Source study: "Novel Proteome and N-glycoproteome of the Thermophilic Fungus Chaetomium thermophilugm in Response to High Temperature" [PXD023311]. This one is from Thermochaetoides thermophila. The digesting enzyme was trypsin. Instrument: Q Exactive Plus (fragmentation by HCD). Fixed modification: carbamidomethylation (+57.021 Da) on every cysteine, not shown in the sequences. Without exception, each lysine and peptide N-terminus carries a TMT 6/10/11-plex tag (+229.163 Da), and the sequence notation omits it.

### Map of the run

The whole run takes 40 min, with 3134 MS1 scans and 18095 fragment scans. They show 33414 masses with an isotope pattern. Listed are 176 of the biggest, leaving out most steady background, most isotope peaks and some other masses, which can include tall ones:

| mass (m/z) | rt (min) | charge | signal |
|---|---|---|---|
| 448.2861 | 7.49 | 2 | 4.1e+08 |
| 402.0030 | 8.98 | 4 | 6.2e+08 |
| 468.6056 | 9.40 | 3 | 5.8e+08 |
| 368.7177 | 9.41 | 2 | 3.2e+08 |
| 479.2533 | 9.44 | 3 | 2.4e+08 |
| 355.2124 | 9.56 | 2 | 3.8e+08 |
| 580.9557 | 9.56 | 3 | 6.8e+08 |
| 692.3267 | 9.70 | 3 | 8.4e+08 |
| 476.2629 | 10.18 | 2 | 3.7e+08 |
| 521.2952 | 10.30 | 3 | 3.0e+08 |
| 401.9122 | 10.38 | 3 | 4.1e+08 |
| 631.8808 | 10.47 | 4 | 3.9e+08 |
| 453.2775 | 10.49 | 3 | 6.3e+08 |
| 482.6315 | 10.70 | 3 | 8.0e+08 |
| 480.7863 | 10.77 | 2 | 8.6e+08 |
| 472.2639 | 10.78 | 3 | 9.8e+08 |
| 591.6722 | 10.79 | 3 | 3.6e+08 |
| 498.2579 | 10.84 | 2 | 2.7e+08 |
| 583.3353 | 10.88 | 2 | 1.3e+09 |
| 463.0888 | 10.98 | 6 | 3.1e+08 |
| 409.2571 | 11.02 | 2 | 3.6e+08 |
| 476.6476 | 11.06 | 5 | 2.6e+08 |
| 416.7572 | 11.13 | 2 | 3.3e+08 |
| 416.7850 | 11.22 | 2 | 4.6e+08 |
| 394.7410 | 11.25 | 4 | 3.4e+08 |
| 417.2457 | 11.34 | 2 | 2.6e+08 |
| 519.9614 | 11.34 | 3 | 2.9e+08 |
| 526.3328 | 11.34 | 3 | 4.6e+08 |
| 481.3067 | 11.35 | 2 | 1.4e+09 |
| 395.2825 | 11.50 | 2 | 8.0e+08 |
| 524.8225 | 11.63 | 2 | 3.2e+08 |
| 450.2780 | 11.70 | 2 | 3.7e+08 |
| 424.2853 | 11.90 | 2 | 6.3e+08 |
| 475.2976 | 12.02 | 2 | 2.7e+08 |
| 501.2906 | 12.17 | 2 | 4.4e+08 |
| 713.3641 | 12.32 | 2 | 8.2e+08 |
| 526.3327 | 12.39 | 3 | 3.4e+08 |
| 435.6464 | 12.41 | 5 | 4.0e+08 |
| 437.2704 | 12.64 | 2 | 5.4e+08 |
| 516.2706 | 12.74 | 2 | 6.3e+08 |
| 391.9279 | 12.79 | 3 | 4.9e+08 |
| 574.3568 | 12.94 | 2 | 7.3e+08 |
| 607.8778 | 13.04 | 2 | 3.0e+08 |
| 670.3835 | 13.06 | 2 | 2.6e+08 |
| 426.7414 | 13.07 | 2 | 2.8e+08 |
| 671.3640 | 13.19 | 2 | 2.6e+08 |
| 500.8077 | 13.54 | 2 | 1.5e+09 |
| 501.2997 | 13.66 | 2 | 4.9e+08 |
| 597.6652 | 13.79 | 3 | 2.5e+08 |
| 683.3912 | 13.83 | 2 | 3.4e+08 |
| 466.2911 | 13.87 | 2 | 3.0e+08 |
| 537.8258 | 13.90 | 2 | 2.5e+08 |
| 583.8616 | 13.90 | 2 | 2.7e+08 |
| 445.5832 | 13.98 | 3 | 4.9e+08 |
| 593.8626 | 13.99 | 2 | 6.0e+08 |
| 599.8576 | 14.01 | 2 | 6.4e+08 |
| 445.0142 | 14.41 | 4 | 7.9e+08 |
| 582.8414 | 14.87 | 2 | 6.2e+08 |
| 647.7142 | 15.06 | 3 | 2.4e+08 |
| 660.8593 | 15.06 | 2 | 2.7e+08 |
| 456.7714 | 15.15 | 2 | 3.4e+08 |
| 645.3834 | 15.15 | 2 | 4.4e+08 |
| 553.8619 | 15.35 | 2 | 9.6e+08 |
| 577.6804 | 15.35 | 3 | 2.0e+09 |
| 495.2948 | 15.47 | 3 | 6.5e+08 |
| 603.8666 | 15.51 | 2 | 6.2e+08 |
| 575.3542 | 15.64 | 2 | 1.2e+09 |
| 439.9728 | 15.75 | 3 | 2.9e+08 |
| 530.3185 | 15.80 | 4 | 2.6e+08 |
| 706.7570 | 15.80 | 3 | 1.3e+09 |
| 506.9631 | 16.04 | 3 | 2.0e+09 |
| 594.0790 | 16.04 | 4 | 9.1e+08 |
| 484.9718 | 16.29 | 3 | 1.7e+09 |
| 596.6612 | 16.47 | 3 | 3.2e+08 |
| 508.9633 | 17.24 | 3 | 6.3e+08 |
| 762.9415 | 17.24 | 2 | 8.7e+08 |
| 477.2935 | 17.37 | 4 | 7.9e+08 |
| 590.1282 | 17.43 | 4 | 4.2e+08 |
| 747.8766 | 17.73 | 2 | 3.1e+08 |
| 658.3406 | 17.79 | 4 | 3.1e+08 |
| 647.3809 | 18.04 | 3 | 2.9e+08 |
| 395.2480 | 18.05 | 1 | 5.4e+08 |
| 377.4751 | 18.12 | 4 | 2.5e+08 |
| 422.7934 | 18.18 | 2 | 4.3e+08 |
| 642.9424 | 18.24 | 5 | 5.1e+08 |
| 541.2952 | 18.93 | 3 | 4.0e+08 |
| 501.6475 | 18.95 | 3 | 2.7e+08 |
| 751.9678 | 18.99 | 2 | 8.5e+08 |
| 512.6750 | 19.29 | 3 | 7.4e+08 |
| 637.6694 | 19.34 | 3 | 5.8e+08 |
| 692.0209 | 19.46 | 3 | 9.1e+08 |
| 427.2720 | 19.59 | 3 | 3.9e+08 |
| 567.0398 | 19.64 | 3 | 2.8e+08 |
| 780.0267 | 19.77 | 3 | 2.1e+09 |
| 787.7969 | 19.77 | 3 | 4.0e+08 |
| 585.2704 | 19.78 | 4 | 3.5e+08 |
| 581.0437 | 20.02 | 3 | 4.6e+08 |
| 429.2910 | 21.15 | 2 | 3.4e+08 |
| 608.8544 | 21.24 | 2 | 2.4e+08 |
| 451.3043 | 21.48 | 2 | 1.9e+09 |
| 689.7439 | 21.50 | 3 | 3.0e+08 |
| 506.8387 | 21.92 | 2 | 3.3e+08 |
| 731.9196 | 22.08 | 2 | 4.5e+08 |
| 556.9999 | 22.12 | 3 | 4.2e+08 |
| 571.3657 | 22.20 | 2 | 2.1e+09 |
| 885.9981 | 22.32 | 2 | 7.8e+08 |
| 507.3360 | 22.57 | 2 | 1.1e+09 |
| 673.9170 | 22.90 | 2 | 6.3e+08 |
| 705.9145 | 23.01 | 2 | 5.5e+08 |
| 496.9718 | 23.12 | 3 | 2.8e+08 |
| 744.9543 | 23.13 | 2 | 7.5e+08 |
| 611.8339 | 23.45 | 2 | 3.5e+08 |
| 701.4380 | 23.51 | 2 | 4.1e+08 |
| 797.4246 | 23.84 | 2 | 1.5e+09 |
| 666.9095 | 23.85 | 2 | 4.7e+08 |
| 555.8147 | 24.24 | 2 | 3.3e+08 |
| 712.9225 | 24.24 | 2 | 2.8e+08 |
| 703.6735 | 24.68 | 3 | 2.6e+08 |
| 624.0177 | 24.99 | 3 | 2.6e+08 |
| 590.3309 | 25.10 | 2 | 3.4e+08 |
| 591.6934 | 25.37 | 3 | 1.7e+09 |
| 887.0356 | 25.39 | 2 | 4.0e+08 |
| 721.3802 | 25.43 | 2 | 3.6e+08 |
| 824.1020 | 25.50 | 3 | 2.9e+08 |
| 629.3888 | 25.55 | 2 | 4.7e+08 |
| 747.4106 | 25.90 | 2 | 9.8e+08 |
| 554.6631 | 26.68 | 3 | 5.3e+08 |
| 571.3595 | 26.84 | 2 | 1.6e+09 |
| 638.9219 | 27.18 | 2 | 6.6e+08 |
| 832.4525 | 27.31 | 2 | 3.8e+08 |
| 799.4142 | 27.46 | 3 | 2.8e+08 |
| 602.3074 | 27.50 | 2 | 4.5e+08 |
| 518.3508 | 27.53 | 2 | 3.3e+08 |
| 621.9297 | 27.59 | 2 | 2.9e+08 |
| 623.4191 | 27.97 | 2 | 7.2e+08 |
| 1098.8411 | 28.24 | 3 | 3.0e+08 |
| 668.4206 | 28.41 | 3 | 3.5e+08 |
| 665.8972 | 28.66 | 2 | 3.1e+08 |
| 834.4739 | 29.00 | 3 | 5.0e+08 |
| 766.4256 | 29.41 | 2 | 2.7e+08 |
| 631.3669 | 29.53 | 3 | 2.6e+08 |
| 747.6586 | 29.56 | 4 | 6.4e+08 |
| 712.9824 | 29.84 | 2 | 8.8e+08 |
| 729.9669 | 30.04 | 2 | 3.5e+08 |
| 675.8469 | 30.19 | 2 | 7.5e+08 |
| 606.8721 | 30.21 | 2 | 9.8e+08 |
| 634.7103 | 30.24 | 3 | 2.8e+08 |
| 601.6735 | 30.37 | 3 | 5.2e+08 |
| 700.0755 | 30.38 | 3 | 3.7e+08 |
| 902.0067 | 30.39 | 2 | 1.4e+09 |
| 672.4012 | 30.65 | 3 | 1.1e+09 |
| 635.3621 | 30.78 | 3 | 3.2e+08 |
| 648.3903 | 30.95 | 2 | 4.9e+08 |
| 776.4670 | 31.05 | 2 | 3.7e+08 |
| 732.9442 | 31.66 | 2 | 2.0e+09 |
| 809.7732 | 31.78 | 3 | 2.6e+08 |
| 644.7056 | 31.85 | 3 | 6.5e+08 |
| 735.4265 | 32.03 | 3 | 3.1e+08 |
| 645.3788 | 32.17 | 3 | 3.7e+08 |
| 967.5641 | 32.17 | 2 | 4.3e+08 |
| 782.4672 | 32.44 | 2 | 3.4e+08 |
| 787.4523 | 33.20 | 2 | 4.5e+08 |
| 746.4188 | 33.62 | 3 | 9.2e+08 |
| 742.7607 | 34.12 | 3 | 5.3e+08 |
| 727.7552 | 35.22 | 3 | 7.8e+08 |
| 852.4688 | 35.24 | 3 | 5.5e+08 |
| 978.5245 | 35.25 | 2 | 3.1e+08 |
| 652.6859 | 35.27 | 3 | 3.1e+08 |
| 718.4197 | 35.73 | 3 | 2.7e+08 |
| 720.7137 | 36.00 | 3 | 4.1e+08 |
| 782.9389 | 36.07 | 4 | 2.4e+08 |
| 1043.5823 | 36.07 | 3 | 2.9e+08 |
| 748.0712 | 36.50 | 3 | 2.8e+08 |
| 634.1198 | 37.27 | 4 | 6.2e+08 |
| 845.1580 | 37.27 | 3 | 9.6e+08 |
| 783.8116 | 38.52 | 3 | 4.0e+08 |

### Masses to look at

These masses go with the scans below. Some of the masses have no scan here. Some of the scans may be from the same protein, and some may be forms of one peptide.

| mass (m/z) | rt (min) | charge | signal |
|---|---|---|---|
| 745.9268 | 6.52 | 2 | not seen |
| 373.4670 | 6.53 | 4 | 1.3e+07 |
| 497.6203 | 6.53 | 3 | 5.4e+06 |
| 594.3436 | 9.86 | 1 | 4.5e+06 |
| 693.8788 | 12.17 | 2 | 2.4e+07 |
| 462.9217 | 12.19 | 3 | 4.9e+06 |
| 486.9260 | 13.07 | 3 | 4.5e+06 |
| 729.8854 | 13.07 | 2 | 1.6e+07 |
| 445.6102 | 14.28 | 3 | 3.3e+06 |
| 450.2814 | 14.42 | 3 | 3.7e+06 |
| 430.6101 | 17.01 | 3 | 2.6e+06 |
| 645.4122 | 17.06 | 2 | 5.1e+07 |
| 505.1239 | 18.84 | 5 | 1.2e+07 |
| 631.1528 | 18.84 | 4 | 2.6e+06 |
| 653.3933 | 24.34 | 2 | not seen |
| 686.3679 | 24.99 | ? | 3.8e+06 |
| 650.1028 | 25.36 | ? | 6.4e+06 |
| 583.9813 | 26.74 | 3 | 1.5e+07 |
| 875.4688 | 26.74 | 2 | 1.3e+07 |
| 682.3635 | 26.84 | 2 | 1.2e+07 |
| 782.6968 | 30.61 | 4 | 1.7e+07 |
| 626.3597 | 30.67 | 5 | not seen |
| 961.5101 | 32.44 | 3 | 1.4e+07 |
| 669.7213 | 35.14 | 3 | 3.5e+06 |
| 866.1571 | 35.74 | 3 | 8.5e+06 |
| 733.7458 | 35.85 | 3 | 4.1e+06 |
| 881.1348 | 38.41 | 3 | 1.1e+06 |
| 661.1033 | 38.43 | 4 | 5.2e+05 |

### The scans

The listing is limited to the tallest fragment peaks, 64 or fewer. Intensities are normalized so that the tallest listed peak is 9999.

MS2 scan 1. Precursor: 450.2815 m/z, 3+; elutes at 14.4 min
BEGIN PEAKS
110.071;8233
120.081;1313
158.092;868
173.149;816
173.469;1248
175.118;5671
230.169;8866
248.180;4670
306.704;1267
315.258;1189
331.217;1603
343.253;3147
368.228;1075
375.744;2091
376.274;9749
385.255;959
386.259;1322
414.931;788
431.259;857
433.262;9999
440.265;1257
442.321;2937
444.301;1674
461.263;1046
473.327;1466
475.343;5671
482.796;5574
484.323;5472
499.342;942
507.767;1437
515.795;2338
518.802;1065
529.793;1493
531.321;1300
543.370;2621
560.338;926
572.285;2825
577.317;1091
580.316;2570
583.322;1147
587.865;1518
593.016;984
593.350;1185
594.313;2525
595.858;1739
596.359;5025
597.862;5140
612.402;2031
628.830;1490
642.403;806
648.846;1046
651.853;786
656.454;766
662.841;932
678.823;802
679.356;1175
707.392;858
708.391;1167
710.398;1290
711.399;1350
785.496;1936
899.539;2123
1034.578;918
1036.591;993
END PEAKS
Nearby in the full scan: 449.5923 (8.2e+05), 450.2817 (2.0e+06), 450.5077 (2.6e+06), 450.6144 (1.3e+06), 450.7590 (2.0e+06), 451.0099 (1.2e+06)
Assignments: 175.118 [y1 +R], 385.255 [y3 +PL], 484.323 [y4 +V], 375.744 [b2²⁺ +YK], 433.262 [b3²⁺ +D], 482.796 [b4²⁺ +V], 531.321 [b5²⁺ +P], 587.865 [b6²⁺ +L], 158.092 [y1-NH3], 368.228 [y3-NH3], 230.169 [whole tag]
Peptide: YKDVPLR
ID confidence: 98%

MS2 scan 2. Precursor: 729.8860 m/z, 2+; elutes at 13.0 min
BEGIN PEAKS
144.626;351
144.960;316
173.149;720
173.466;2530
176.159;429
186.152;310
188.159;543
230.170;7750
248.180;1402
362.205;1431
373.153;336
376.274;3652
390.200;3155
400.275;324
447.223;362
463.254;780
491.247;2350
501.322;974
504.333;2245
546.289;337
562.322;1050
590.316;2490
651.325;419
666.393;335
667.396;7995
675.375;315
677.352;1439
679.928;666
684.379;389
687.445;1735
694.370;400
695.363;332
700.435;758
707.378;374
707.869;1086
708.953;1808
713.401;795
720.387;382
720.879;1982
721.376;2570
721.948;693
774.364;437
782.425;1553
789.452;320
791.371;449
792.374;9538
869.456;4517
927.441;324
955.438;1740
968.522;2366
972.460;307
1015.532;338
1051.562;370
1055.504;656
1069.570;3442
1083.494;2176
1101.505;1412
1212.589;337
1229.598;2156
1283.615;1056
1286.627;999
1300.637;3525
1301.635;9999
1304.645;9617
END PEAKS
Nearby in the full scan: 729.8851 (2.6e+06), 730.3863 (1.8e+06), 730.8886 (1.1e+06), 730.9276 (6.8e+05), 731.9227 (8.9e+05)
Assignments: 376.274 [y1 +K], 504.333 [y2 +Q], 667.396 [y3 +Y], 782.425 [y4 +D], 869.456 [y5 +S], 968.522 [y6 +V], 1069.570 [y7 +T], 390.200 [b1 +C], 491.247 [b2 +T], 590.316 [b3 +V], 677.352 [b4 +S], 792.374 [b5 +D], 955.438 [b6 +Y], 1083.494 [b7 +Q], 1051.562 [y7-H2O], 774.364 [b5-H2O], 362.205 [a1], 463.254 [a2], 562.322 [a3], 927.441 [a6], 1055.504 [a7], 720.879 [precursor-H2O²⁺], 721.376 [precursor-NH3²⁺], 230.170 [whole tag]
Peptide: CTVSDYQK
ID confidence: 99%

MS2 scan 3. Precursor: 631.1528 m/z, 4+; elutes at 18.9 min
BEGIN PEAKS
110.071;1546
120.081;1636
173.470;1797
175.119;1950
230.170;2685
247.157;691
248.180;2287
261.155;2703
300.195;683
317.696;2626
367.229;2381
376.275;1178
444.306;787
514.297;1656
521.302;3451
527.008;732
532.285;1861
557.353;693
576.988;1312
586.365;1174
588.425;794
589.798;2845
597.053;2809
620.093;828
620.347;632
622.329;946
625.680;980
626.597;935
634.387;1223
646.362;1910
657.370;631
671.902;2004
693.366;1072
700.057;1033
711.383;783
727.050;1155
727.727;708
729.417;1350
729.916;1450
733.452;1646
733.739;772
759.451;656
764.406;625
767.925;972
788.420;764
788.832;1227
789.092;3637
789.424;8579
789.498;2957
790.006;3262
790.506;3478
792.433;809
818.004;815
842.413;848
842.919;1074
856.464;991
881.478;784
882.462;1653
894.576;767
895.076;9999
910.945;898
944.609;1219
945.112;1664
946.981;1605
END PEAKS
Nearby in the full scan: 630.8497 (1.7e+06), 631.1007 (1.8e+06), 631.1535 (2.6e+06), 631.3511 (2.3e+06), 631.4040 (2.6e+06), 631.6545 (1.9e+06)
Assignments: 376.275 [y1 +K], 444.306 [y4²⁺ +PGK], 557.353 [y6²⁺ +PE], 790.006 [y10²⁺], 527.008 [y10³⁺], 895.076 [y12²⁺ +PL], 597.053 [y12³⁺], 944.609 [y13²⁺ +V], 521.302 [b3 +GPH], 261.155 [b3²⁺], 634.387 [b4 +I], 317.696 [b4²⁺], 733.452 [b5 +V], 367.229 [b5²⁺], 818.004 [b13²⁺], 110.071 [imm(H)], 230.170 [whole tag], 790.506 [y10²⁺+i], 945.112 [y13²⁺+i]
Peptide: GPHIVPLPLVRPEPGKK
ID confidence: 90%

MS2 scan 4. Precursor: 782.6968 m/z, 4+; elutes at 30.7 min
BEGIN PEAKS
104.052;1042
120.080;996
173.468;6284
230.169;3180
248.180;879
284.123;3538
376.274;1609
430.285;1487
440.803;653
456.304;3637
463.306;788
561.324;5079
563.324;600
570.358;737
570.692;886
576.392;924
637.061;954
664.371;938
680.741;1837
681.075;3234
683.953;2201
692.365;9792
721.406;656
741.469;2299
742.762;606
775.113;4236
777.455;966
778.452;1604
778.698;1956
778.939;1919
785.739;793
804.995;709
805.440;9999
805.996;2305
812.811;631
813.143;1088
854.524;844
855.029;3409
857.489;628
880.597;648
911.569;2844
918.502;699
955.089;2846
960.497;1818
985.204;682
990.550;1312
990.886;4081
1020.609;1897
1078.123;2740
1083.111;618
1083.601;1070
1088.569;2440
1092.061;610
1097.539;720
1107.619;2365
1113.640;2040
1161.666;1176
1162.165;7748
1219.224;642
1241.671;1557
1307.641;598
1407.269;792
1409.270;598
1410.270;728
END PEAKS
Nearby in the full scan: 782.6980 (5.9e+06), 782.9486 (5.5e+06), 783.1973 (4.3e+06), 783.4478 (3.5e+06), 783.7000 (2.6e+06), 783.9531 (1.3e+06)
Assignments: 376.274 [y1 +K], 880.597 [y3 +FK], 440.803 [y3²⁺], 683.953 [y5²⁺ +KE], 456.304 [y5³⁺], 741.469 [y6²⁺ +D], 855.029 [y8²⁺ +VQ], 570.358 [y8³⁺], 911.569 [y9²⁺ +L], 955.089 [y10²⁺ +S], 637.061 [y10³⁺], 1020.609 [y11²⁺ +M], 680.741 [y11³⁺], 1078.123 [y12²⁺ +D], 1113.640 [y13²⁺ +A], 742.762 [y13³⁺], 1162.165 [y14²⁺ +P], 775.113 [y14³⁺], 812.811 [y15³⁺ +L], 430.285 [b2 +SL], 561.324 [b3 +M], 692.365 [b4 +M], 1088.569 [b8], 664.371 [a4], 284.123 [internal PAD], 104.052 [imm(M)], 120.080 [imm(F)], 230.169 [whole tag], 570.692 [y8³⁺+i], 681.075 [y11³⁺+i], 813.143 [y15³⁺+i]
Peptide: SLMMLPADMSLVQDKEFKK
ID confidence: 99%

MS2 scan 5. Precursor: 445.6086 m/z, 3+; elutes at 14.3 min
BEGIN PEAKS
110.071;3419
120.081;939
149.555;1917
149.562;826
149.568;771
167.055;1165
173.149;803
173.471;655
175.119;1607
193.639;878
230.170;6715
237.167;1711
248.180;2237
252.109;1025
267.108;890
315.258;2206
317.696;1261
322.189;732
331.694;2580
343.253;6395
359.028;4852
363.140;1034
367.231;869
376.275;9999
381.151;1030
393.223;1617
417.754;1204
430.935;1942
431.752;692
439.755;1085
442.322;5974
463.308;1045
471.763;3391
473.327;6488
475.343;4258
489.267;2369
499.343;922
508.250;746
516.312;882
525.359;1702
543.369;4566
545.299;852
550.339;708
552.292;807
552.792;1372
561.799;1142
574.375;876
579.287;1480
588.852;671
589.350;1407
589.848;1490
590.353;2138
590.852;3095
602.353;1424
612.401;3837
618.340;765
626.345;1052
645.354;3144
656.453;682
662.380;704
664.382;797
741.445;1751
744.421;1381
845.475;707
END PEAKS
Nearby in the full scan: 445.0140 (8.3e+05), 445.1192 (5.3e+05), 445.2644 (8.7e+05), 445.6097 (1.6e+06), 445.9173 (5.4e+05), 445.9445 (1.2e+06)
Assignments: 376.275 [y1 +K], 473.327 [y2 +P], 237.167 [y2²⁺], 574.375 [y3 +T], 193.639 [b1²⁺ +R], 662.380 [b3 +FE], 331.694 [b3²⁺], 431.752 [b5²⁺ +VT], 516.312 [b2-NH3], 645.354 [b3-NH3], 744.421 [b4-NH3], 845.475 [b5-NH3], 471.763 [b6-NH3²⁺], 120.081 [imm(F)], 230.170 [whole tag]
Peptide: RFEVTPK
ID confidence: 98%
Looks chimeric with: IVTLENHEHVK, charge 4, m/z 445.01; its peaks: 442.322 [b2], 475.343 [y2], 543.369 [b3], 612.401 [y3], 656.453 [b4], 741.445 [y4]

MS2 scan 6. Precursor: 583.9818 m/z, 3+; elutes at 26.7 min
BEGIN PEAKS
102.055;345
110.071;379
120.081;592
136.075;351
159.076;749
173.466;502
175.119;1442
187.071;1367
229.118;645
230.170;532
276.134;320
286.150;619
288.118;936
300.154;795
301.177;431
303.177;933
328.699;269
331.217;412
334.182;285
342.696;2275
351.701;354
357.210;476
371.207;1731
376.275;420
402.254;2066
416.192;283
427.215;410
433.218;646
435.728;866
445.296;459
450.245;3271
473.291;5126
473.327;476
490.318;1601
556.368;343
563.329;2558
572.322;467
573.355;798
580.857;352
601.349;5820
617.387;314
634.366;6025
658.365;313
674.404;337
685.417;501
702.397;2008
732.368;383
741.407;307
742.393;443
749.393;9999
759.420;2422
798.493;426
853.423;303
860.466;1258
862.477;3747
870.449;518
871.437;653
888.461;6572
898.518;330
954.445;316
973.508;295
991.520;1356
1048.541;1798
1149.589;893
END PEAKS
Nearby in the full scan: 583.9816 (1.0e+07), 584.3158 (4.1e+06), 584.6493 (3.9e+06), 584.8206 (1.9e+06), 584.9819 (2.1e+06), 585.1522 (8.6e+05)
Assignments: 175.119 [y1 +R], 303.177 [y2 +Q], 450.245 [y3 +F], 563.329 [y4 +L], 634.366 [y5 +A], 749.393 [y6 +D], 862.477 [y7 +I], 991.520 [y8 +E], 1048.541 [y9 +G], 1149.589 [y10 +T], 331.217 [b1 +T], 402.254 [b2 +A], 473.291 [b3 +A], 601.349 [b4 +Q], 702.397 [b5 +T], 759.420 [b6 +G], 888.461 [b7 +E], 286.150 [y2-NH3], 433.218 [y3-NH3], 732.368 [y6-NH3], 973.508 [y8-H2O], 741.407 [b6-H2O], 742.393 [b6-NH3], 870.449 [b7-H2O], 871.437 [b7-NH3], 445.296 [a3], 573.355 [a4], 674.404 [a5], 860.466 [a7], 159.076 [internal TG], 187.071 [internal GE], 229.118 [internal ID], 276.134 [internal FQ], 288.118 [internal TGE], 300.154 [internal GEI], 102.055 [imm(E)], 120.081 [imm(F)], 230.170 [whole tag]
Peptide: TAAQTGEIDALFQR
ID confidence: 99%

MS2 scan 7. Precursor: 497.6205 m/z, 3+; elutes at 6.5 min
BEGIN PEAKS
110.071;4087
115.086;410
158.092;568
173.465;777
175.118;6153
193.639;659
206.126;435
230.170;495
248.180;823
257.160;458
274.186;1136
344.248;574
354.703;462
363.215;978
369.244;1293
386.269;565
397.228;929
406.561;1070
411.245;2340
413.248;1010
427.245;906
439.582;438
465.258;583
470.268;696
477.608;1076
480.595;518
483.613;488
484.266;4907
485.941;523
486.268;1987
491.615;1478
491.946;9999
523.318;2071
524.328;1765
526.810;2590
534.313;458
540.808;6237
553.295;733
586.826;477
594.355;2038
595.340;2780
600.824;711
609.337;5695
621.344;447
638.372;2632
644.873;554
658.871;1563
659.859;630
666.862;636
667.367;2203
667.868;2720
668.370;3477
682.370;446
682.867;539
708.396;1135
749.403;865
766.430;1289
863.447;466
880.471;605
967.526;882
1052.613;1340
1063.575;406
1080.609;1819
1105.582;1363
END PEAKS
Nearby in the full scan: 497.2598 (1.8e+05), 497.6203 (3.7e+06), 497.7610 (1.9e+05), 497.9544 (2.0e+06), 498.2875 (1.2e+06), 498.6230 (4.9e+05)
Assignments: 175.118 [y1 +R], 274.186 [y2 +V], 411.245 [y3 +H], 206.126 [y3²⁺], 524.328 [y4 +L], 638.372 [y5 +N], 766.430 [y6 +Q], 880.471 [y7 +N], 1105.582 [y10 +PGA], 553.295 [y10²⁺], 386.269 [b1 +R], 193.639 [b1²⁺], 363.215 [b5²⁺], 427.245 [b6²⁺ +Q], 967.526 [b7 +N], 484.266 [b7²⁺], 1080.609 [b8 +L], 540.808 [b8²⁺], 609.337 [b9²⁺ +H], 658.871 [b10²⁺ +V], 158.092 [y1-NH3], 257.160 [y2-NH3], 621.344 [y5-NH3], 749.403 [y6-NH3], 863.447 [y7-NH3], 523.318 [b3-NH3], 594.355 [b4-NH3], 708.396 [b5-NH3], 354.703 [b5-NH3²⁺], 1063.575 [b8-NH3], 600.824 [b9-NH3²⁺], 1052.613 [a8], 491.615 [precursor-H2O³⁺], 491.946 [precursor-NH3³⁺], 110.071 [imm(H)], 230.170 [whole tag]
Peptide: RPGANQNLHVR
ID confidence: 99%

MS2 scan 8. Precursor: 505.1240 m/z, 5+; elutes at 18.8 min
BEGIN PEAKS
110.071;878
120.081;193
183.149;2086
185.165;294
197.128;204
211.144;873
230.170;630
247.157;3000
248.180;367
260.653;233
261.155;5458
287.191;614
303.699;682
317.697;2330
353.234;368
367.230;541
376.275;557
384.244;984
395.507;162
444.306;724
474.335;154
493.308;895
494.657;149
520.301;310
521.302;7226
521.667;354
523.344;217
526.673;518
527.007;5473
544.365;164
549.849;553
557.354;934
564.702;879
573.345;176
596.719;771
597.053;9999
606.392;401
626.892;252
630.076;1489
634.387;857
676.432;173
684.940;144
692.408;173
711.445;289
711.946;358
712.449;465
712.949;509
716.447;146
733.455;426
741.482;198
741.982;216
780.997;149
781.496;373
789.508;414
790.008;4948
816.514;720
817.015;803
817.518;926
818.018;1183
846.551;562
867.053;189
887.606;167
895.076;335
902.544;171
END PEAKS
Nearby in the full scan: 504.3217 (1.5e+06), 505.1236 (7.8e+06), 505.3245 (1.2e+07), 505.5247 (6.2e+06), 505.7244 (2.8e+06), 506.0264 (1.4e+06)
The same neutral mass as scan 3, in a different charge state and at about the same time. Recurring here: that scan's b5²⁺, y1, y4²⁺, y6²⁺, y10²⁺, y10³⁺, y12²⁺ and y12³⁺.
Assignments: 376.275 [y1 +K], 887.606 [y4 +PGK], 444.306 [y4²⁺], 557.354 [y6²⁺ +PE], 684.940 [y8²⁺ +VR], 741.482 [y9²⁺ +L], 494.657 [y9³⁺], 790.008 [y10²⁺ +P], 527.007 [y10³⁺], 846.551 [y11²⁺ +L], 564.702 [y11³⁺], 895.076 [y12²⁺ +P], 597.053 [y12³⁺], 630.076 [y13³⁺ +V], 287.191 [b1 +G], 384.244 [b2 +P], 521.302 [b3 +H], 261.155 [b3²⁺], 634.387 [b4 +I], 317.697 [b4²⁺], 733.455 [b5 +V], 367.230 [b5²⁺], 676.432 [y8-NH3²⁺], 780.997 [y10-H2O²⁺], 781.496 [y10-NH3²⁺], 493.308 [a3], 606.392 [a4], 183.149 [internal PL-CO], 197.128 [internal VP], 211.144 [internal PL], 692.408 [internal PLVRPE], 110.071 [imm(H)], 230.170 [whole tag], 741.982 [y9²⁺+i]
Peptide: GPHIVPLPLVRPEPGKK
ID confidence: 99%

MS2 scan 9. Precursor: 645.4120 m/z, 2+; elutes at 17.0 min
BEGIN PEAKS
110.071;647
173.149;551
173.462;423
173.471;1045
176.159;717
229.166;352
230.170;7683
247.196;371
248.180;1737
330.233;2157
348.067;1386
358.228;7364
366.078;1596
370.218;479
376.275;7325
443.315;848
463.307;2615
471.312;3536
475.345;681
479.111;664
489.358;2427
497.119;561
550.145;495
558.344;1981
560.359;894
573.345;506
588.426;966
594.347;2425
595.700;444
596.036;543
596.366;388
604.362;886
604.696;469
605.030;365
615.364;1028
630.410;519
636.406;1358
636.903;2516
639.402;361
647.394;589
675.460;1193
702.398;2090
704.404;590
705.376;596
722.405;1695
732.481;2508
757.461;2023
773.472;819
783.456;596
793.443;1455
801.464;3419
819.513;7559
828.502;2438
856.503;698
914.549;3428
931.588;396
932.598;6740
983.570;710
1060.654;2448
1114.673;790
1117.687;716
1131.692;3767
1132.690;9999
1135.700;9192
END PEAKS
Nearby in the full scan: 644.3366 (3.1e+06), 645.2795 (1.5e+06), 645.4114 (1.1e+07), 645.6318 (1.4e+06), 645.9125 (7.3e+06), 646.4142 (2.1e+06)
Assignments: 376.275 [y1 +K], 489.358 [y2 +I], 588.426 [y3 +V], 675.460 [y4 +S], 732.481 [y5 +G], 819.513 [y6 +S], 932.598 [y7 +I], 358.228 [b1 +Q], 471.312 [b2 +I], 558.344 [b3 +S], 615.364 [b4 +G], 702.398 [b5 +S], 801.464 [b6 +V], 914.549 [b7 +I], 783.456 [b6-H2O], 330.233 [a1], 443.315 [a2], 773.472 [a6], 636.406 [precursor-H2O²⁺], 636.903 [precursor-NH3²⁺], 230.170 [whole tag]
Peptide: QISGSVIK
ID confidence: 99%

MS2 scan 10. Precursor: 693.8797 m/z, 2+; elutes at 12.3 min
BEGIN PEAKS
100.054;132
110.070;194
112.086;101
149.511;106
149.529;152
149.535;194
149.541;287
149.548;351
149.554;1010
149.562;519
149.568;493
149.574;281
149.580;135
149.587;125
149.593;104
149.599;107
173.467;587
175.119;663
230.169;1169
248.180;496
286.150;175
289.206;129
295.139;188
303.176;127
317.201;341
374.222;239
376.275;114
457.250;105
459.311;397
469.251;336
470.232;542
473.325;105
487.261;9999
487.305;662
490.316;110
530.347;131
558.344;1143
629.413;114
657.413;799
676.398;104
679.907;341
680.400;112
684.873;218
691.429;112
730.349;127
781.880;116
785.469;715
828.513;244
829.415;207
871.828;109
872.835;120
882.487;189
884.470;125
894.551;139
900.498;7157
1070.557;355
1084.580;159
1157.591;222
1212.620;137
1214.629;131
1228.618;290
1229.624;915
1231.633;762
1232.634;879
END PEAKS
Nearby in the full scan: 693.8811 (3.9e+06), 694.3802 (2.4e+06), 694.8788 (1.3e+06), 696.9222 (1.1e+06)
Assignments: 175.119 [y1 +R], 303.176 [y2 +Q], 487.261 [y4 +PS], 730.349 [y6 +QD], 829.415 [y7 +V], 1070.557 [y10 +GLA], 317.201 [b1 +S], 374.222 [b2 +G], 487.305 [b3 +L], 558.344 [b4 +A], 657.413 [b5 +V], 785.469 [b6 +Q], 900.498 [b7 +D], 1084.580 [b9 +PS], 286.150 [y2-NH3], 469.251 [y4-H2O], 470.232 [y4-NH3], 882.487 [b7-H2O], 289.206 [a1], 459.311 [a3], 530.347 [a4], 629.413 [a5], 684.873 [precursor-H2O²⁺], 112.086 [imm(R-NH3)], 230.169 [whole tag]
Peptide: SGLAVQDPSQR
ID confidence: 99%

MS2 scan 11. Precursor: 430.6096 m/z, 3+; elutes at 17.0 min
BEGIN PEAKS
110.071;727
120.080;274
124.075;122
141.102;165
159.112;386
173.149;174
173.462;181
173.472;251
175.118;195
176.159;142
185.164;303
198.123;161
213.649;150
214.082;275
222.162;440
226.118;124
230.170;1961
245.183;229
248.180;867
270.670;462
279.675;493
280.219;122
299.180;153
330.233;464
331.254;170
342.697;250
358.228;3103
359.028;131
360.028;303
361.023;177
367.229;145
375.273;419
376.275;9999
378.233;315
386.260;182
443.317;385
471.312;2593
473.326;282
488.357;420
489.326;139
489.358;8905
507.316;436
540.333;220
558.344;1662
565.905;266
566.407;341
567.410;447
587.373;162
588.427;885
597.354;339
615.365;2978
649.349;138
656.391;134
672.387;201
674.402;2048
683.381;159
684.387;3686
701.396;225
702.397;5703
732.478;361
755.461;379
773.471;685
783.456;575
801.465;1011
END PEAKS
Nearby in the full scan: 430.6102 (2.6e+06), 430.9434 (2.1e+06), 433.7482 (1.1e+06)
The same neutral mass as scan 9, in a different charge state and at about the same time. Shared peaks include scan 9's b3, b4, b5, b6, y1, y2, y3 and y5.
Assignments: 376.275 [y1 +K], 489.358 [y2 +I], 245.183 [y2²⁺], 588.427 [y3 +V], 732.478 [y5 +GS], 358.228 [b1 +Q], 471.312 [b2 +I], 558.344 [b3 +S], 615.365 [b4 +G], 702.397 [b5 +S], 801.465 [b6 +V], 540.333 [b3-H2O], 597.354 [b4-H2O], 684.387 [b5-H2O], 783.456 [b6-H2O], 330.233 [a1], 443.317 [a2], 587.373 [a4], 674.402 [a5], 773.471 [a6], 230.170 [whole tag]
Peptide: QISGSVIK
ID confidence: 99%

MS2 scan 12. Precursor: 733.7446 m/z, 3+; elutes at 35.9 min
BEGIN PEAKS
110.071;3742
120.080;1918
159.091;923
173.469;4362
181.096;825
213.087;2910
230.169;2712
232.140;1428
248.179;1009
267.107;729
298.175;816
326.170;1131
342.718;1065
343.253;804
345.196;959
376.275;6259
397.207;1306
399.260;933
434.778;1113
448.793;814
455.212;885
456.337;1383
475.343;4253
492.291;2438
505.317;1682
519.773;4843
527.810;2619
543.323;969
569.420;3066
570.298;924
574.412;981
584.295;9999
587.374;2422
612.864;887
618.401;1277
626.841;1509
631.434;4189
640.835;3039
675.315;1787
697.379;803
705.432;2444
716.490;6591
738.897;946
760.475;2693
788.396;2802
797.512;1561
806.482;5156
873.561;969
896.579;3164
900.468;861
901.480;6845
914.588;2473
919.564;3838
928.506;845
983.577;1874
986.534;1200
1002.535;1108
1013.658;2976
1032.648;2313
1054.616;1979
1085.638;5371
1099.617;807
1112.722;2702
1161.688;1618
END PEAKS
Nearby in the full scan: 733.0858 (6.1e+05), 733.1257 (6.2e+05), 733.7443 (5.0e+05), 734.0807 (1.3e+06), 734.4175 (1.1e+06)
Assignments: 376.275 [y1 +K], 505.317 [y2 +E], 618.401 [y3 +L], 705.432 [y4 +S], 806.482 [y5 +T], 919.564 [y6 +I], 1032.648 [y7 +I], 1161.688 [y8 +E], 345.196 [b1 +N(deam)], 675.315 [b4 +NTD], 788.396 [b5 +L], 901.480 [b6 +L], 519.773 [b7²⁺ +H], 584.295 [b8²⁺ +E], 640.835 [b9²⁺ +I], 697.379 [b10²⁺ +I], 738.897 [b11-H2O²⁺], 267.107 [internal HE], 110.071 [imm(H)], 230.169 [whole tag]
Peptide: N(deam)NTDLLHEIITSLEK
ID confidence: 90%
Could also be: NN(deam)TDLLHEIITSLEK (prob. 5%)
The doubt is over which residue is modified.

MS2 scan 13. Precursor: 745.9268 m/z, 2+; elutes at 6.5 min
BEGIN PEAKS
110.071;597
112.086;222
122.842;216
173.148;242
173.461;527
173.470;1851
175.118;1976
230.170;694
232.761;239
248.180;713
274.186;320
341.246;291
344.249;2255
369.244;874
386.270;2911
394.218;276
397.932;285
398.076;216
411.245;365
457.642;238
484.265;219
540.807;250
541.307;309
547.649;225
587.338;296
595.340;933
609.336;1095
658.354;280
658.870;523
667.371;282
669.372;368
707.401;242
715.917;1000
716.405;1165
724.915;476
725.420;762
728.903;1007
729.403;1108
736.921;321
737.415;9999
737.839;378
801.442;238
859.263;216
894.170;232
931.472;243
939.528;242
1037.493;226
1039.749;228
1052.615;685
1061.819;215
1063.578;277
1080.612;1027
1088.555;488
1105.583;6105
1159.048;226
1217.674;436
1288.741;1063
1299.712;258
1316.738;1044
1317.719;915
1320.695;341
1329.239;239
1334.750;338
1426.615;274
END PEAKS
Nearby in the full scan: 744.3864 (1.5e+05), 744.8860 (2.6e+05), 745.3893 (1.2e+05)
Same neutral mass as scan 7, at another charge and at about the same time. Shared peaks include scan 7's b8, b8²⁺, b9²⁺, b10²⁺, y1, y2, y3 and y10.
Assignments: 175.118 [y1 +R], 274.186 [y2 +V], 411.245 [y3 +H], 1105.583 [y10], 386.270 [b1 +R], 725.420 [b5], 484.265 [b7²⁺ +QN], 1080.612 [b8 +L], 540.807 [b8²⁺], 1217.674 [b9 +H], 609.336 [b9²⁺], 1316.738 [b10 +V], 658.870 [b10²⁺], 394.218 [y3-NH3], 1088.555 [y10-NH3], 1063.578 [b8-NH3], 1299.712 [b10-NH3], 1052.615 [a8], 1288.741 [a10], 736.921 [precursor-H2O²⁺], 737.415 [precursor-NH3²⁺], 110.071 [imm(H)], 112.086 [imm(R-NH3)], 230.170 [whole tag], 541.307 [b8²⁺+i]
Peptide: RPGANQNLHVR
ID confidence: 98%

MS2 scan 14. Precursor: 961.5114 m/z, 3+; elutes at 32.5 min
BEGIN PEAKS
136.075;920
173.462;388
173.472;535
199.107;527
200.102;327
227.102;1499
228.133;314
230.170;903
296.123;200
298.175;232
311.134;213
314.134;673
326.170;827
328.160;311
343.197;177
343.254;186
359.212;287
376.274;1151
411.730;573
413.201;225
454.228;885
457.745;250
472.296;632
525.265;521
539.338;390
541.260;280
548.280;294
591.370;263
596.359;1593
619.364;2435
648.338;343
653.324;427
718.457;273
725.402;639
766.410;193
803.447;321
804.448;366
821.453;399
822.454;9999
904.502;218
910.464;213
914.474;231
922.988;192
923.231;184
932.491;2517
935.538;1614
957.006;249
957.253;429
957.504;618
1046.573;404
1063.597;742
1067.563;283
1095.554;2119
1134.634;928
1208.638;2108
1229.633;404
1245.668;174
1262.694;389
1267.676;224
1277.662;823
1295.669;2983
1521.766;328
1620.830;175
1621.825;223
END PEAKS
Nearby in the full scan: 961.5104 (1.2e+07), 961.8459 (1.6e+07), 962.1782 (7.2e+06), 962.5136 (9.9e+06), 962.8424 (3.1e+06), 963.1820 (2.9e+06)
Assignments: 376.274 [y1 +K], 539.338 [y2 +Y], 596.359 [y3 +G], 725.402 [y4 +E], 822.454 [y5 +P], 411.730 [y5²⁺], 935.538 [y6 +L], 1063.597 [y7 +Q], 1134.634 [y8 +A], 1262.694 [y9 +Q], 359.212 [b1 +E], 472.296 [b2 +L], 619.364 [b3 +F], 803.447 [b5 +PS], 932.491 [b6 +E], 1095.554 [b7 +Y], 1208.638 [b8 +L], 1295.669 [b9 +S], 1521.766 [b11 +PE], 1620.830 [b12 +V], 804.448 [y5-H2O], 1046.573 [y7-NH3], 1245.668 [y9-NH3], 914.474 [b6-H2O], 1277.662 [b9-H2O], 591.370 [a3], 904.502 [a6], 1067.563 [a7], 1267.676 [a9], 199.107 [internal PE-CO], 200.102 [internal QA], 227.102 [internal PE], 228.133 [internal VQ], 296.123 [internal PSE-H2O], 298.175 [internal LSP], 314.134 [internal PSE], 326.170 [internal PEV], 328.160 [internal QAQ], 413.201 [internal SPEV], 454.228 [internal PEVQ], 525.265 [internal PEVQA], 653.324 [internal PEVQAQ], 136.075 [imm(Y)], 230.170 [whole tag], 1621.825 [b12+i]
Peptide: ELFPSEYLSPEVQAQLPEGYK
ID confidence: 99%

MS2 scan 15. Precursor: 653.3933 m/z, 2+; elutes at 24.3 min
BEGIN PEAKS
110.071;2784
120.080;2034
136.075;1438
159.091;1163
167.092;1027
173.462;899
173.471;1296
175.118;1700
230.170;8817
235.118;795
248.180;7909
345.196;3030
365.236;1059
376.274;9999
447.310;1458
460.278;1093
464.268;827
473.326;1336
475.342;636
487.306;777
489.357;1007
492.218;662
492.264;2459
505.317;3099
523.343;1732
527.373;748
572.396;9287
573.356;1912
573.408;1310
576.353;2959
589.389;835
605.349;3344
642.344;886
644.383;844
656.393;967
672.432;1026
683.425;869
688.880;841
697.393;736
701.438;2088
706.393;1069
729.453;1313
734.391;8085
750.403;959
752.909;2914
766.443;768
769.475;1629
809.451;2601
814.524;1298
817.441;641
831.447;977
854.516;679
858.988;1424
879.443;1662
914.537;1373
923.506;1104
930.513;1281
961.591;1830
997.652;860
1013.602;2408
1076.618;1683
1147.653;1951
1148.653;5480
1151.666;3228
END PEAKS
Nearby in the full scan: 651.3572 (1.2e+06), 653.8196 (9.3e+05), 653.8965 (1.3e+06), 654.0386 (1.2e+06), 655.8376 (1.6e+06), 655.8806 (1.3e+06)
Assignments: 376.274 [y1 +K], 475.342 [y2 +V], 572.396 [y3 +P], 701.438 [y4 +E], 814.524 [y5 +L], 961.591 [y6 +F], 345.196 [b1 +D], 492.264 [b2 +F], 605.349 [b3 +L], 734.391 [b4 +E], 831.447 [b5 +P], 930.513 [b6 +V], 683.425 [y4-H2O], 464.268 [a2], 706.393 [a4], 644.383 [precursor-H2O²⁺], 120.080 [imm(F)], 230.170 [whole tag]
Peptide: DFLEPVK
ID confidence: 99%

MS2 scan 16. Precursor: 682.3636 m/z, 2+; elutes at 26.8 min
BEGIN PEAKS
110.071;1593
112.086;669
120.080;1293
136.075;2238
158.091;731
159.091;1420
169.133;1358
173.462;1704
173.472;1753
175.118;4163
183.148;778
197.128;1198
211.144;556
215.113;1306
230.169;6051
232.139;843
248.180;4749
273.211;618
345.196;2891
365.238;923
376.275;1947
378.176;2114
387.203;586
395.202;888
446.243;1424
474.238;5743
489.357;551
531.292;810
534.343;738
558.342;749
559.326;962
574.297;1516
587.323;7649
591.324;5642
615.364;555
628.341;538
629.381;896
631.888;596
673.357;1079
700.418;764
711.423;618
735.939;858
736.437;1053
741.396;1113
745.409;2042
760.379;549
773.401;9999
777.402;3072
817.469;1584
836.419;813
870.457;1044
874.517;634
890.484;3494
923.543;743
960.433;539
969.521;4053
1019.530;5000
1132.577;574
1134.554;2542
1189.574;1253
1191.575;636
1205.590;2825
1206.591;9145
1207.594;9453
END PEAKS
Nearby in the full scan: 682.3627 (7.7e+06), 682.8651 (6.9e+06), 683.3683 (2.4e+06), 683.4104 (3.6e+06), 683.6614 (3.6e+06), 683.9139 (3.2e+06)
Assignments: 175.118 [y1 +R], 232.139 [y2 +G], 395.202 [y3 +Y], 591.324 [y5 +PV], 777.402 [y6 +W], 890.484 [y7 +L], 1019.530 [y8 +E], 345.196 [b1 +D], 474.238 [b2 +E], 587.323 [b3 +L], 773.401 [b4 +W], 870.457 [b5 +P], 969.521 [b6 +V], 1132.577 [b7 +Y], 158.091 [y1-NH3], 215.113 [y2-NH3], 378.176 [y3-NH3], 574.297 [y5-NH3], 760.379 [y6-NH3], 446.243 [a2], 559.326 [a3], 745.409 [a4], 673.357 [precursor-H2O²⁺], 169.133 [internal PV-CO], 197.128 [internal PV], 112.086 [imm(R-NH3)], 136.075 [imm(Y)], 159.091 [imm(W)], 230.169 [whole tag]
Peptide: DELWPVYGR
ID confidence: 99%

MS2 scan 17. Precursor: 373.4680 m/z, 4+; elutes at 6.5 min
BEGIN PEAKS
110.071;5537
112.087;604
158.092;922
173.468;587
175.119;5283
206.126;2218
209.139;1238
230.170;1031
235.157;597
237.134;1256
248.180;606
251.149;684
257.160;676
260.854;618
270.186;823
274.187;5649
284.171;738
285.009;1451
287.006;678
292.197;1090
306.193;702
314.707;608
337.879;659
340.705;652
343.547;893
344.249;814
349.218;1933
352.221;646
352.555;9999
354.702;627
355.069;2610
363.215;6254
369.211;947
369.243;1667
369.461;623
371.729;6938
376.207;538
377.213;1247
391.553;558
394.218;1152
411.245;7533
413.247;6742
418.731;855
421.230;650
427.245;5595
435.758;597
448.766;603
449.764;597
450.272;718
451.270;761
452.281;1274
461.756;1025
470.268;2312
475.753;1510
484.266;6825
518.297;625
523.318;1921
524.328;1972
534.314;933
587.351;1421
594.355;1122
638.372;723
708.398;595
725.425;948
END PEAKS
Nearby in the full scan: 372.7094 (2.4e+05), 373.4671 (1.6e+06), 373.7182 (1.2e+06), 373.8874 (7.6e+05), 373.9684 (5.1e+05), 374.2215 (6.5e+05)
The same neutral mass as scan 7, in a different charge state and at about the same time. The peaks in common include that scan's b6²⁺, b7²⁺, y1, y2, y3, y3²⁺, y4 and y5.
Assignments: 175.119 [y1 +R], 274.187 [y2 +V], 411.245 [y3 +H], 206.126 [y3²⁺], 524.328 [y4 +L], 638.372 [y5 +N], 306.193 [b4²⁺], 725.425 [b5 +N], 363.215 [b5²⁺], 427.245 [b6²⁺ +Q], 484.266 [b7²⁺ +N], 158.092 [y1-NH3], 257.160 [y2-NH3], 394.218 [y3-NH3], 523.318 [b3-NH3], 594.355 [b4-NH3], 708.398 [b5-NH3], 354.702 [b5-NH3²⁺], 418.731 [b6-NH3²⁺], 475.753 [b7-NH3²⁺], 369.211 [precursor-NH3⁴⁺], 209.139 [internal HV-CO], 237.134 [internal HV], 251.149 [internal LH], 110.071 [imm(H)], 112.087 [imm(R-NH3)], 230.170 [whole tag], 369.461 [precursor-NH3⁴⁺+i]
Peptide: RPGANQNLHVR
ID confidence: 99%

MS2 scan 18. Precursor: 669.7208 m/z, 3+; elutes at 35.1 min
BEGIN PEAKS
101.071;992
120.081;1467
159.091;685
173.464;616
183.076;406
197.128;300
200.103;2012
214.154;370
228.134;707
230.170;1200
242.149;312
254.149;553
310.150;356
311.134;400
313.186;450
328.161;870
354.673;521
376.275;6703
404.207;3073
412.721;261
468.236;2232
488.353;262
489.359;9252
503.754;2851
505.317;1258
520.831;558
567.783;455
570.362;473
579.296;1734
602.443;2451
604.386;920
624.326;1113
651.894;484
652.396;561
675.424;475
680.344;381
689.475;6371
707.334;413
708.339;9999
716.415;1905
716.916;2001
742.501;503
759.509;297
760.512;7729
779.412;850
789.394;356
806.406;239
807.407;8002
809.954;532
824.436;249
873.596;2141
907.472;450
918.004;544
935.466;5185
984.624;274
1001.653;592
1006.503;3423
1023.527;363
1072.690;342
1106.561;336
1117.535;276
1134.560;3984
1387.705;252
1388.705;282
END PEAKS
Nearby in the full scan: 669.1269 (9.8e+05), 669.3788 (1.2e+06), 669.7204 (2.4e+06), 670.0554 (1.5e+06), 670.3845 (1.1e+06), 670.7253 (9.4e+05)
Assignments: 376.275 [y1 +K], 489.359 [y2 +L], 602.443 [y3 +L], 689.475 [y4 +S], 760.512 [y5 +A], 873.596 [y6 +I], 1001.653 [y7 +Q], 1072.690 [y8 +A], 579.296 [b3 +SFD], 708.339 [b4 +E], 807.407 [b5 +V], 935.466 [b6 +Q], 1006.503 [b7 +A], 1134.560 [b8 +Q], 742.501 [y5-H2O], 984.624 [y7-NH3], 789.394 [b5-H2O], 1117.535 [b8-NH3], 1387.705 [b11-H2O], 680.344 [a4], 779.412 [a5], 907.472 [a6], 1106.561 [a8], 200.103 [internal QA], 214.154 [internal QI-CO], 228.134 [internal VQ], 242.149 [internal QI], 313.186 [internal AQI], 328.161 [internal QAQ], 101.071 [imm(Q)], 120.081 [imm(F)], 230.170 [whole tag], 1388.705 [b11-H2O+i]
Peptide: SFDEVQAQIASLLK
ID confidence: 99%

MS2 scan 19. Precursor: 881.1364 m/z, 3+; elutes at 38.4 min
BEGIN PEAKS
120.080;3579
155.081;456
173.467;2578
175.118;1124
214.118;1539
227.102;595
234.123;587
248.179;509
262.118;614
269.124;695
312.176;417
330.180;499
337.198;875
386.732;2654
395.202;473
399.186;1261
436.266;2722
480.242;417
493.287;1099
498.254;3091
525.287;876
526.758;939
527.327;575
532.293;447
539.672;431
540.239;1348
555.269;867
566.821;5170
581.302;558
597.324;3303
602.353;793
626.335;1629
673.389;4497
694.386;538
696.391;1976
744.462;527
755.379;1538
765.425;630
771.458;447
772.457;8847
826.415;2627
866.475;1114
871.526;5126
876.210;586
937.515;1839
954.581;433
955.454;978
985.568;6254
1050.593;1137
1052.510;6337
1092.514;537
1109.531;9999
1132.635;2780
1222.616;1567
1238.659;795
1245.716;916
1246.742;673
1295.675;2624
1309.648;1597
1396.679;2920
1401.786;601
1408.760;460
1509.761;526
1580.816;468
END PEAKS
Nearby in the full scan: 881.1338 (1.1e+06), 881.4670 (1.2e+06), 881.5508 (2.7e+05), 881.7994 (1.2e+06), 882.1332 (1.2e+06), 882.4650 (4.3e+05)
Assignments: 175.118 [y1 +R], 312.176 [y2 +H], 525.287 [y5 +GGV], 626.335 [y6 +T], 755.379 [y7 +E], 826.415 [y8 +A], 955.454 [y9 +E], 1052.510 [y10 +P], 526.758 [y10²⁺], 1109.531 [y11 +G], 555.269 [y11²⁺], 1222.616 [y12 +L], 1309.648 [y13 +S], 1396.679 [y14 +S], 1509.761 [y15 +L], 602.353 [b3 +LMQ], 673.389 [b4 +A], 772.457 [b5 +V], 871.526 [b6 +V], 985.568 [b7 +N], 1132.635 [b8 +F], 1245.716 [b9 +L], 1092.514 [y11-NH3], 744.462 [a5], 155.081 [internal GP], 214.118 [internal VN], 227.102 [internal PE], 234.123 [internal NF-CO], 262.118 [internal NF], 120.080 [imm(F)]
Peptide: LMQAVVNFLSSLGPEAETGGVHR
ID confidence: 99%

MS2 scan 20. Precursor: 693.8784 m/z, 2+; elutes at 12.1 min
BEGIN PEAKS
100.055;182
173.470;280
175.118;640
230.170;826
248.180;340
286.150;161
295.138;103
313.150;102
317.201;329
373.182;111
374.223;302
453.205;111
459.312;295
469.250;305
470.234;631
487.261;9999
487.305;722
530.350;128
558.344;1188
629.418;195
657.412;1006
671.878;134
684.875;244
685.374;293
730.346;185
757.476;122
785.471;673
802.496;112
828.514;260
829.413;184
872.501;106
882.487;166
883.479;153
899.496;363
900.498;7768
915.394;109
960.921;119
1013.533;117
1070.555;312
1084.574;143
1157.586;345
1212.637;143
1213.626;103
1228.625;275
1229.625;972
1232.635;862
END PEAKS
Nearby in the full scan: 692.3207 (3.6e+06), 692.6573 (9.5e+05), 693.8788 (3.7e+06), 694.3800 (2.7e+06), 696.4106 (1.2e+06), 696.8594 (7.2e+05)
Same precursor as scan 10 and at about the same time. The peaks in common include scan 10's b6, b7, b9, y1, y4, y6, y7 and y10.
Assignments: 175.118 [y1 +R], 487.261 [y4 +PSQ], 730.346 [y6 +QD], 829.413 [y7 +V], 1013.533 [y9 +LA], 1070.555 [y10 +G], 317.201 [b1 +S], 374.223 [b2 +G], 487.305 [b3 +L], 558.344 [b4 +A], 657.412 [b5 +V], 785.471 [b6 +Q], 900.498 [b7 +D], 1084.574 [b9 +PS], 1212.637 [b10 +Q], 286.150 [y2-NH3], 373.182 [y3-NH3], 469.250 [y4-H2O], 470.234 [y4-NH3], 882.487 [b7-H2O], 459.312 [a3], 530.350 [a4], 629.418 [a5], 757.476 [a6], 872.501 [a7], 684.875 [precursor-H2O²⁺], 295.138 [internal PSQ-H2O], 313.150 [internal PSQ], 230.170 [whole tag], 685.374 [precursor-H2O²⁺+i]
Peptide: SGLAVQDPSQR
ID confidence: 99%

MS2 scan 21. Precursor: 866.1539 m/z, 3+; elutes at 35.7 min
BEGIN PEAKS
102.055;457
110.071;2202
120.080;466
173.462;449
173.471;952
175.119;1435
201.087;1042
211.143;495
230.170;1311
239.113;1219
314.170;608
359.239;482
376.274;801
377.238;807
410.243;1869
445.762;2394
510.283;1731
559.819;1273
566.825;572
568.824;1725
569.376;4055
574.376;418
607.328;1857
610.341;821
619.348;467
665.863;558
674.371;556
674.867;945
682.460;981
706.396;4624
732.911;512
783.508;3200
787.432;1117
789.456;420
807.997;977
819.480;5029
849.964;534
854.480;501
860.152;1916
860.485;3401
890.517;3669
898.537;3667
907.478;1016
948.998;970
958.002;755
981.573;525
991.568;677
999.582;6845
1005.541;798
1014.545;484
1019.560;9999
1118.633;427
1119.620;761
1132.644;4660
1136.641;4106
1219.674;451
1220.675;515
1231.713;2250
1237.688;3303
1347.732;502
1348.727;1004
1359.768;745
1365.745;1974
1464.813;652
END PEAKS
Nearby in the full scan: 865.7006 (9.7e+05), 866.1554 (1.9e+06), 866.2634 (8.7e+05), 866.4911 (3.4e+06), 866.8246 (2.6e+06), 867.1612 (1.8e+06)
Assignments: 175.119 [y1 +R], 359.239 [y3 +LA], 569.376 [y5 +PI], 682.460 [y6 +I], 783.508 [y7 +T], 898.537 [y8 +D], 999.582 [y9 +T], 1136.641 [y10 +H], 568.824 [y10²⁺], 1237.688 [y11 +T], 619.348 [y11²⁺], 1365.745 [y12 +Q], 1464.813 [y13 +V], 732.911 [y13²⁺], 789.456 [y14²⁺ +L], 377.238 [b1 +F], 607.328 [b3 +TE], 706.396 [b4 +V], 819.480 [b5 +L], 890.517 [b6 +A], 1019.560 [b7 +E], 1132.644 [b8 +L], 1231.713 [b9 +V], 1359.768 [b10 +Q], 849.964 [b13²⁺ +THT], 907.478 [b14²⁺ +D], 958.002 [b15²⁺ +T], 1014.545 [b16²⁺ +I], 1119.620 [b18²⁺ +PI], 981.573 [y9-H2O], 1118.633 [y10-H2O], 559.819 [y10-H2O²⁺], 1219.674 [y11-H2O], 610.341 [y11-H2O²⁺], 1347.732 [y12-H2O], 1348.727 [y12-NH3], 674.371 [y12-H2O²⁺], 674.867 [y12-NH3²⁺], 948.998 [b15-H2O²⁺], 1005.541 [b16-H2O²⁺], 991.568 [a7], 860.152 [precursor-H2O³⁺], 860.485 [precursor-NH3³⁺], 201.087 [internal AE], 211.143 [internal IP], 239.113 [internal TH], 314.170 [internal LAE], 102.055 [imm(E)], 110.071 [imm(H)], 120.080 [imm(F)], 230.170 [whole tag], 1220.675 [y11-H2O+i]
Peptide: FTEVLAELVQTHTDTIPILAR
ID confidence: 99%

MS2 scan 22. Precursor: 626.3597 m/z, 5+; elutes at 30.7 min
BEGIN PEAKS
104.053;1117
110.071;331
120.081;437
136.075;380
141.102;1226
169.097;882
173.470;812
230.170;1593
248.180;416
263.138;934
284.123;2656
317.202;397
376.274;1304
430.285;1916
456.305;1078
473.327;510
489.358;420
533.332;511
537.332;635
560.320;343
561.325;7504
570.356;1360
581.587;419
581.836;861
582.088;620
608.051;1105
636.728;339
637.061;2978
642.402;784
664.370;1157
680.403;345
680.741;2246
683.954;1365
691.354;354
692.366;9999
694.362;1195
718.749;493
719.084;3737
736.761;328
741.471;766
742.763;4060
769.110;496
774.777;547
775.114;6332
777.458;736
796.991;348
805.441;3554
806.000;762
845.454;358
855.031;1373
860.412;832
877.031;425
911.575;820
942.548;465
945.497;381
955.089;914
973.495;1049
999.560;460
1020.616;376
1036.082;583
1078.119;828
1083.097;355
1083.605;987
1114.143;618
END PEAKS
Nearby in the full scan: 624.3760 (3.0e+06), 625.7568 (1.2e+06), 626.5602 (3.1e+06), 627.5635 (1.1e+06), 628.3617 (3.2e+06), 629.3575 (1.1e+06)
The same neutral mass as scan 4, in a different charge state and at about the same time. The peaks in common include that scan's y9²⁺, y10²⁺, y10³⁺, y11²⁺, y11³⁺, y12²⁺, y13³⁺ and y14³⁺.
Assignments: 376.274 [y1 +K], 683.954 [y5²⁺], 456.305 [y5³⁺], 741.471 [y6²⁺ +D], 537.332 [y7³⁺ +Q], 855.031 [y8²⁺ +V], 570.356 [y8³⁺], 911.575 [y9²⁺ +L], 608.051 [y9³⁺], 955.089 [y10²⁺ +S], 637.061 [y10³⁺], 1020.616 [y11²⁺ +M], 680.741 [y11³⁺], 1078.119 [y12²⁺ +D], 719.084 [y12³⁺], 742.763 [y13³⁺ +A], 775.114 [y14³⁺ +P], 317.202 [b1 +S], 430.285 [b2 +L], 561.325 [b3 +M], 692.366 [b4 +M], 533.332 [a3], 664.370 [a4], 141.102 [internal PA-CO], 169.097 [internal PA], 284.123 [internal PAD], 104.053 [imm(M)], 120.081 [imm(F)], 230.170 [whole tag]
Peptide: SLMMLPADMSLVQDKEFKK
ID confidence: 99%

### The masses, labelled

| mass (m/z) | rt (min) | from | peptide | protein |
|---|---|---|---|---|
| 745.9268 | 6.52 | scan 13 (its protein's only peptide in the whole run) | RPGANQNLHVR | Phosphoketolase-like protein (G0S2H5) (rests on one peptide) |
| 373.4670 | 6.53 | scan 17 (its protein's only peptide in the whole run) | RPGANQNLHVR | Phosphoketolase-like protein (G0S2H5) (rests on one peptide) |
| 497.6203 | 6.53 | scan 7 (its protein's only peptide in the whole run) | RPGANQNLHVR | Phosphoketolase-like protein (G0S2H5) (rests on one peptide) |
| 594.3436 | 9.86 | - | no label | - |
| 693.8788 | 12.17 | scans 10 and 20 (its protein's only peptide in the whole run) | SGLAVQDPSQR | UBX domain-containing protein (G0SH90) (rests on one peptide) |
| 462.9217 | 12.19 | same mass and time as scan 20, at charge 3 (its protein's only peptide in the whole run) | SGLAVQDPSQR | UBX domain-containing protein (G0SH90) (rests on one peptide) |
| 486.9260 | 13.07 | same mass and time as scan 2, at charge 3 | CTVSDYQK | Putative pab1-binding protein (G0SF74) |
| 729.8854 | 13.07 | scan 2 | CTVSDYQK | Putative pab1-binding protein (G0SF74) |
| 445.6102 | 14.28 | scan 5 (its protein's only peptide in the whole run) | RFEVTPK | Uncharacterized protein (G0SEW7) (rests on one peptide) |
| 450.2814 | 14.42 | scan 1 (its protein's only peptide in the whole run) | YKDVPLR | Dihydrosphingosine 1-phosphate phosphatase-like protein (G0RZ56) (rests on one peptide) |
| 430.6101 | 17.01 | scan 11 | QISGSVIK | Putative pab1-binding protein (G0SF74) |
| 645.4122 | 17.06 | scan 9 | QISGSVIK | Putative pab1-binding protein (G0SF74) |
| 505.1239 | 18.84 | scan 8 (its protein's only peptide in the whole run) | GPHIVPLPLVRPEPGKK | Mitochondrial ribosomal protein s19-like protein (G0RYR5) (rests on one peptide) |
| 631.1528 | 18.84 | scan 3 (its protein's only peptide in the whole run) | GPHIVPLPLVRPEPGKK | Mitochondrial ribosomal protein s19-like protein (G0RYR5) (rests on one peptide) |
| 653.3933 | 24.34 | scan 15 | DFLEPVK | Peroxidase (G0SBM7) |
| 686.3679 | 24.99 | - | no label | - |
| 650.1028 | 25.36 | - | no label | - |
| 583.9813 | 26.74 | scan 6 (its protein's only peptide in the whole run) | TAAQTGEIDALFQR | BRO domain-containing protein 1 (G0S639) (rests on one peptide) |
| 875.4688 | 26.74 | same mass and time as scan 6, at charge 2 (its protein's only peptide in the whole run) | TAAQTGEIDALFQR | BRO domain-containing protein 1 (G0S639) (rests on one peptide) |
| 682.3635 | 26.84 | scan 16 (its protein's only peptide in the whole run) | DELWPVYGR | Nudix hydrolase domain-containing protein (G0S626) (rests on one peptide) |
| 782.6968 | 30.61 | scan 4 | SLMMLPADMSLVQDKEFKK | Peroxidase (G0SBM7) |
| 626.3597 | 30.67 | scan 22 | SLMMLPADMSLVQDKEFKK | Peroxidase (G0SBM7) |
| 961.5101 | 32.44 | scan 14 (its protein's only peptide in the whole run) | ELFPSEYLSPEVQAQLPEGYK | Glucosamine 6-phosphate N-acetyltransferase (G0S0W3) (rests on one peptide) |
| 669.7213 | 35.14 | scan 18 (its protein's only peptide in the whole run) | SFDEVQAQIASLLK | RNA exonuclease 4 (G0S3X7) (rests on one peptide) |
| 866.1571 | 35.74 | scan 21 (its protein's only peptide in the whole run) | FTEVLAELVQTHTDTIPILAR | Protein-serine/threonine kinase (G0S3P1) (rests on one peptide) |
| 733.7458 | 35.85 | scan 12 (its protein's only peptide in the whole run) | N(deam)NTDLLHEIITSLEK (site uncertain) | Putative ankyrin repeat protein (G0S1V9) (rests on one peptide) |
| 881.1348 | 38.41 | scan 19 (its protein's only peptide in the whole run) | LMQAVVNFLSSLGPEAETGGVHR | Xylanolytic transcriptional activator regulatory domain-containing protein (G0S819) (rests on one peptide) |
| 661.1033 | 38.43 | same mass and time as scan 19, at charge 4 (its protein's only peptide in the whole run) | LMQAVVNFLSSLGPEAETGGVHR | Xylanolytic transcriptional activator regulatory domain-containing protein (G0S819) (rests on one peptide) |

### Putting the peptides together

- Scans 2, 9 and 11: 2 peptides of Putative pab1-binding protein (CTHT_0061050, G0SF74, Chaetomium thermophilum). These scans cover residues 158-165 and 437-444 of its 484 residues.
- Scans 4, 15 and 22: 2 peptides of Peroxidase (CTHT_0054130, G0SBM7, Chaetomium thermophilum). These scans cover residues 154-160 and 293-311 of its 355 residues.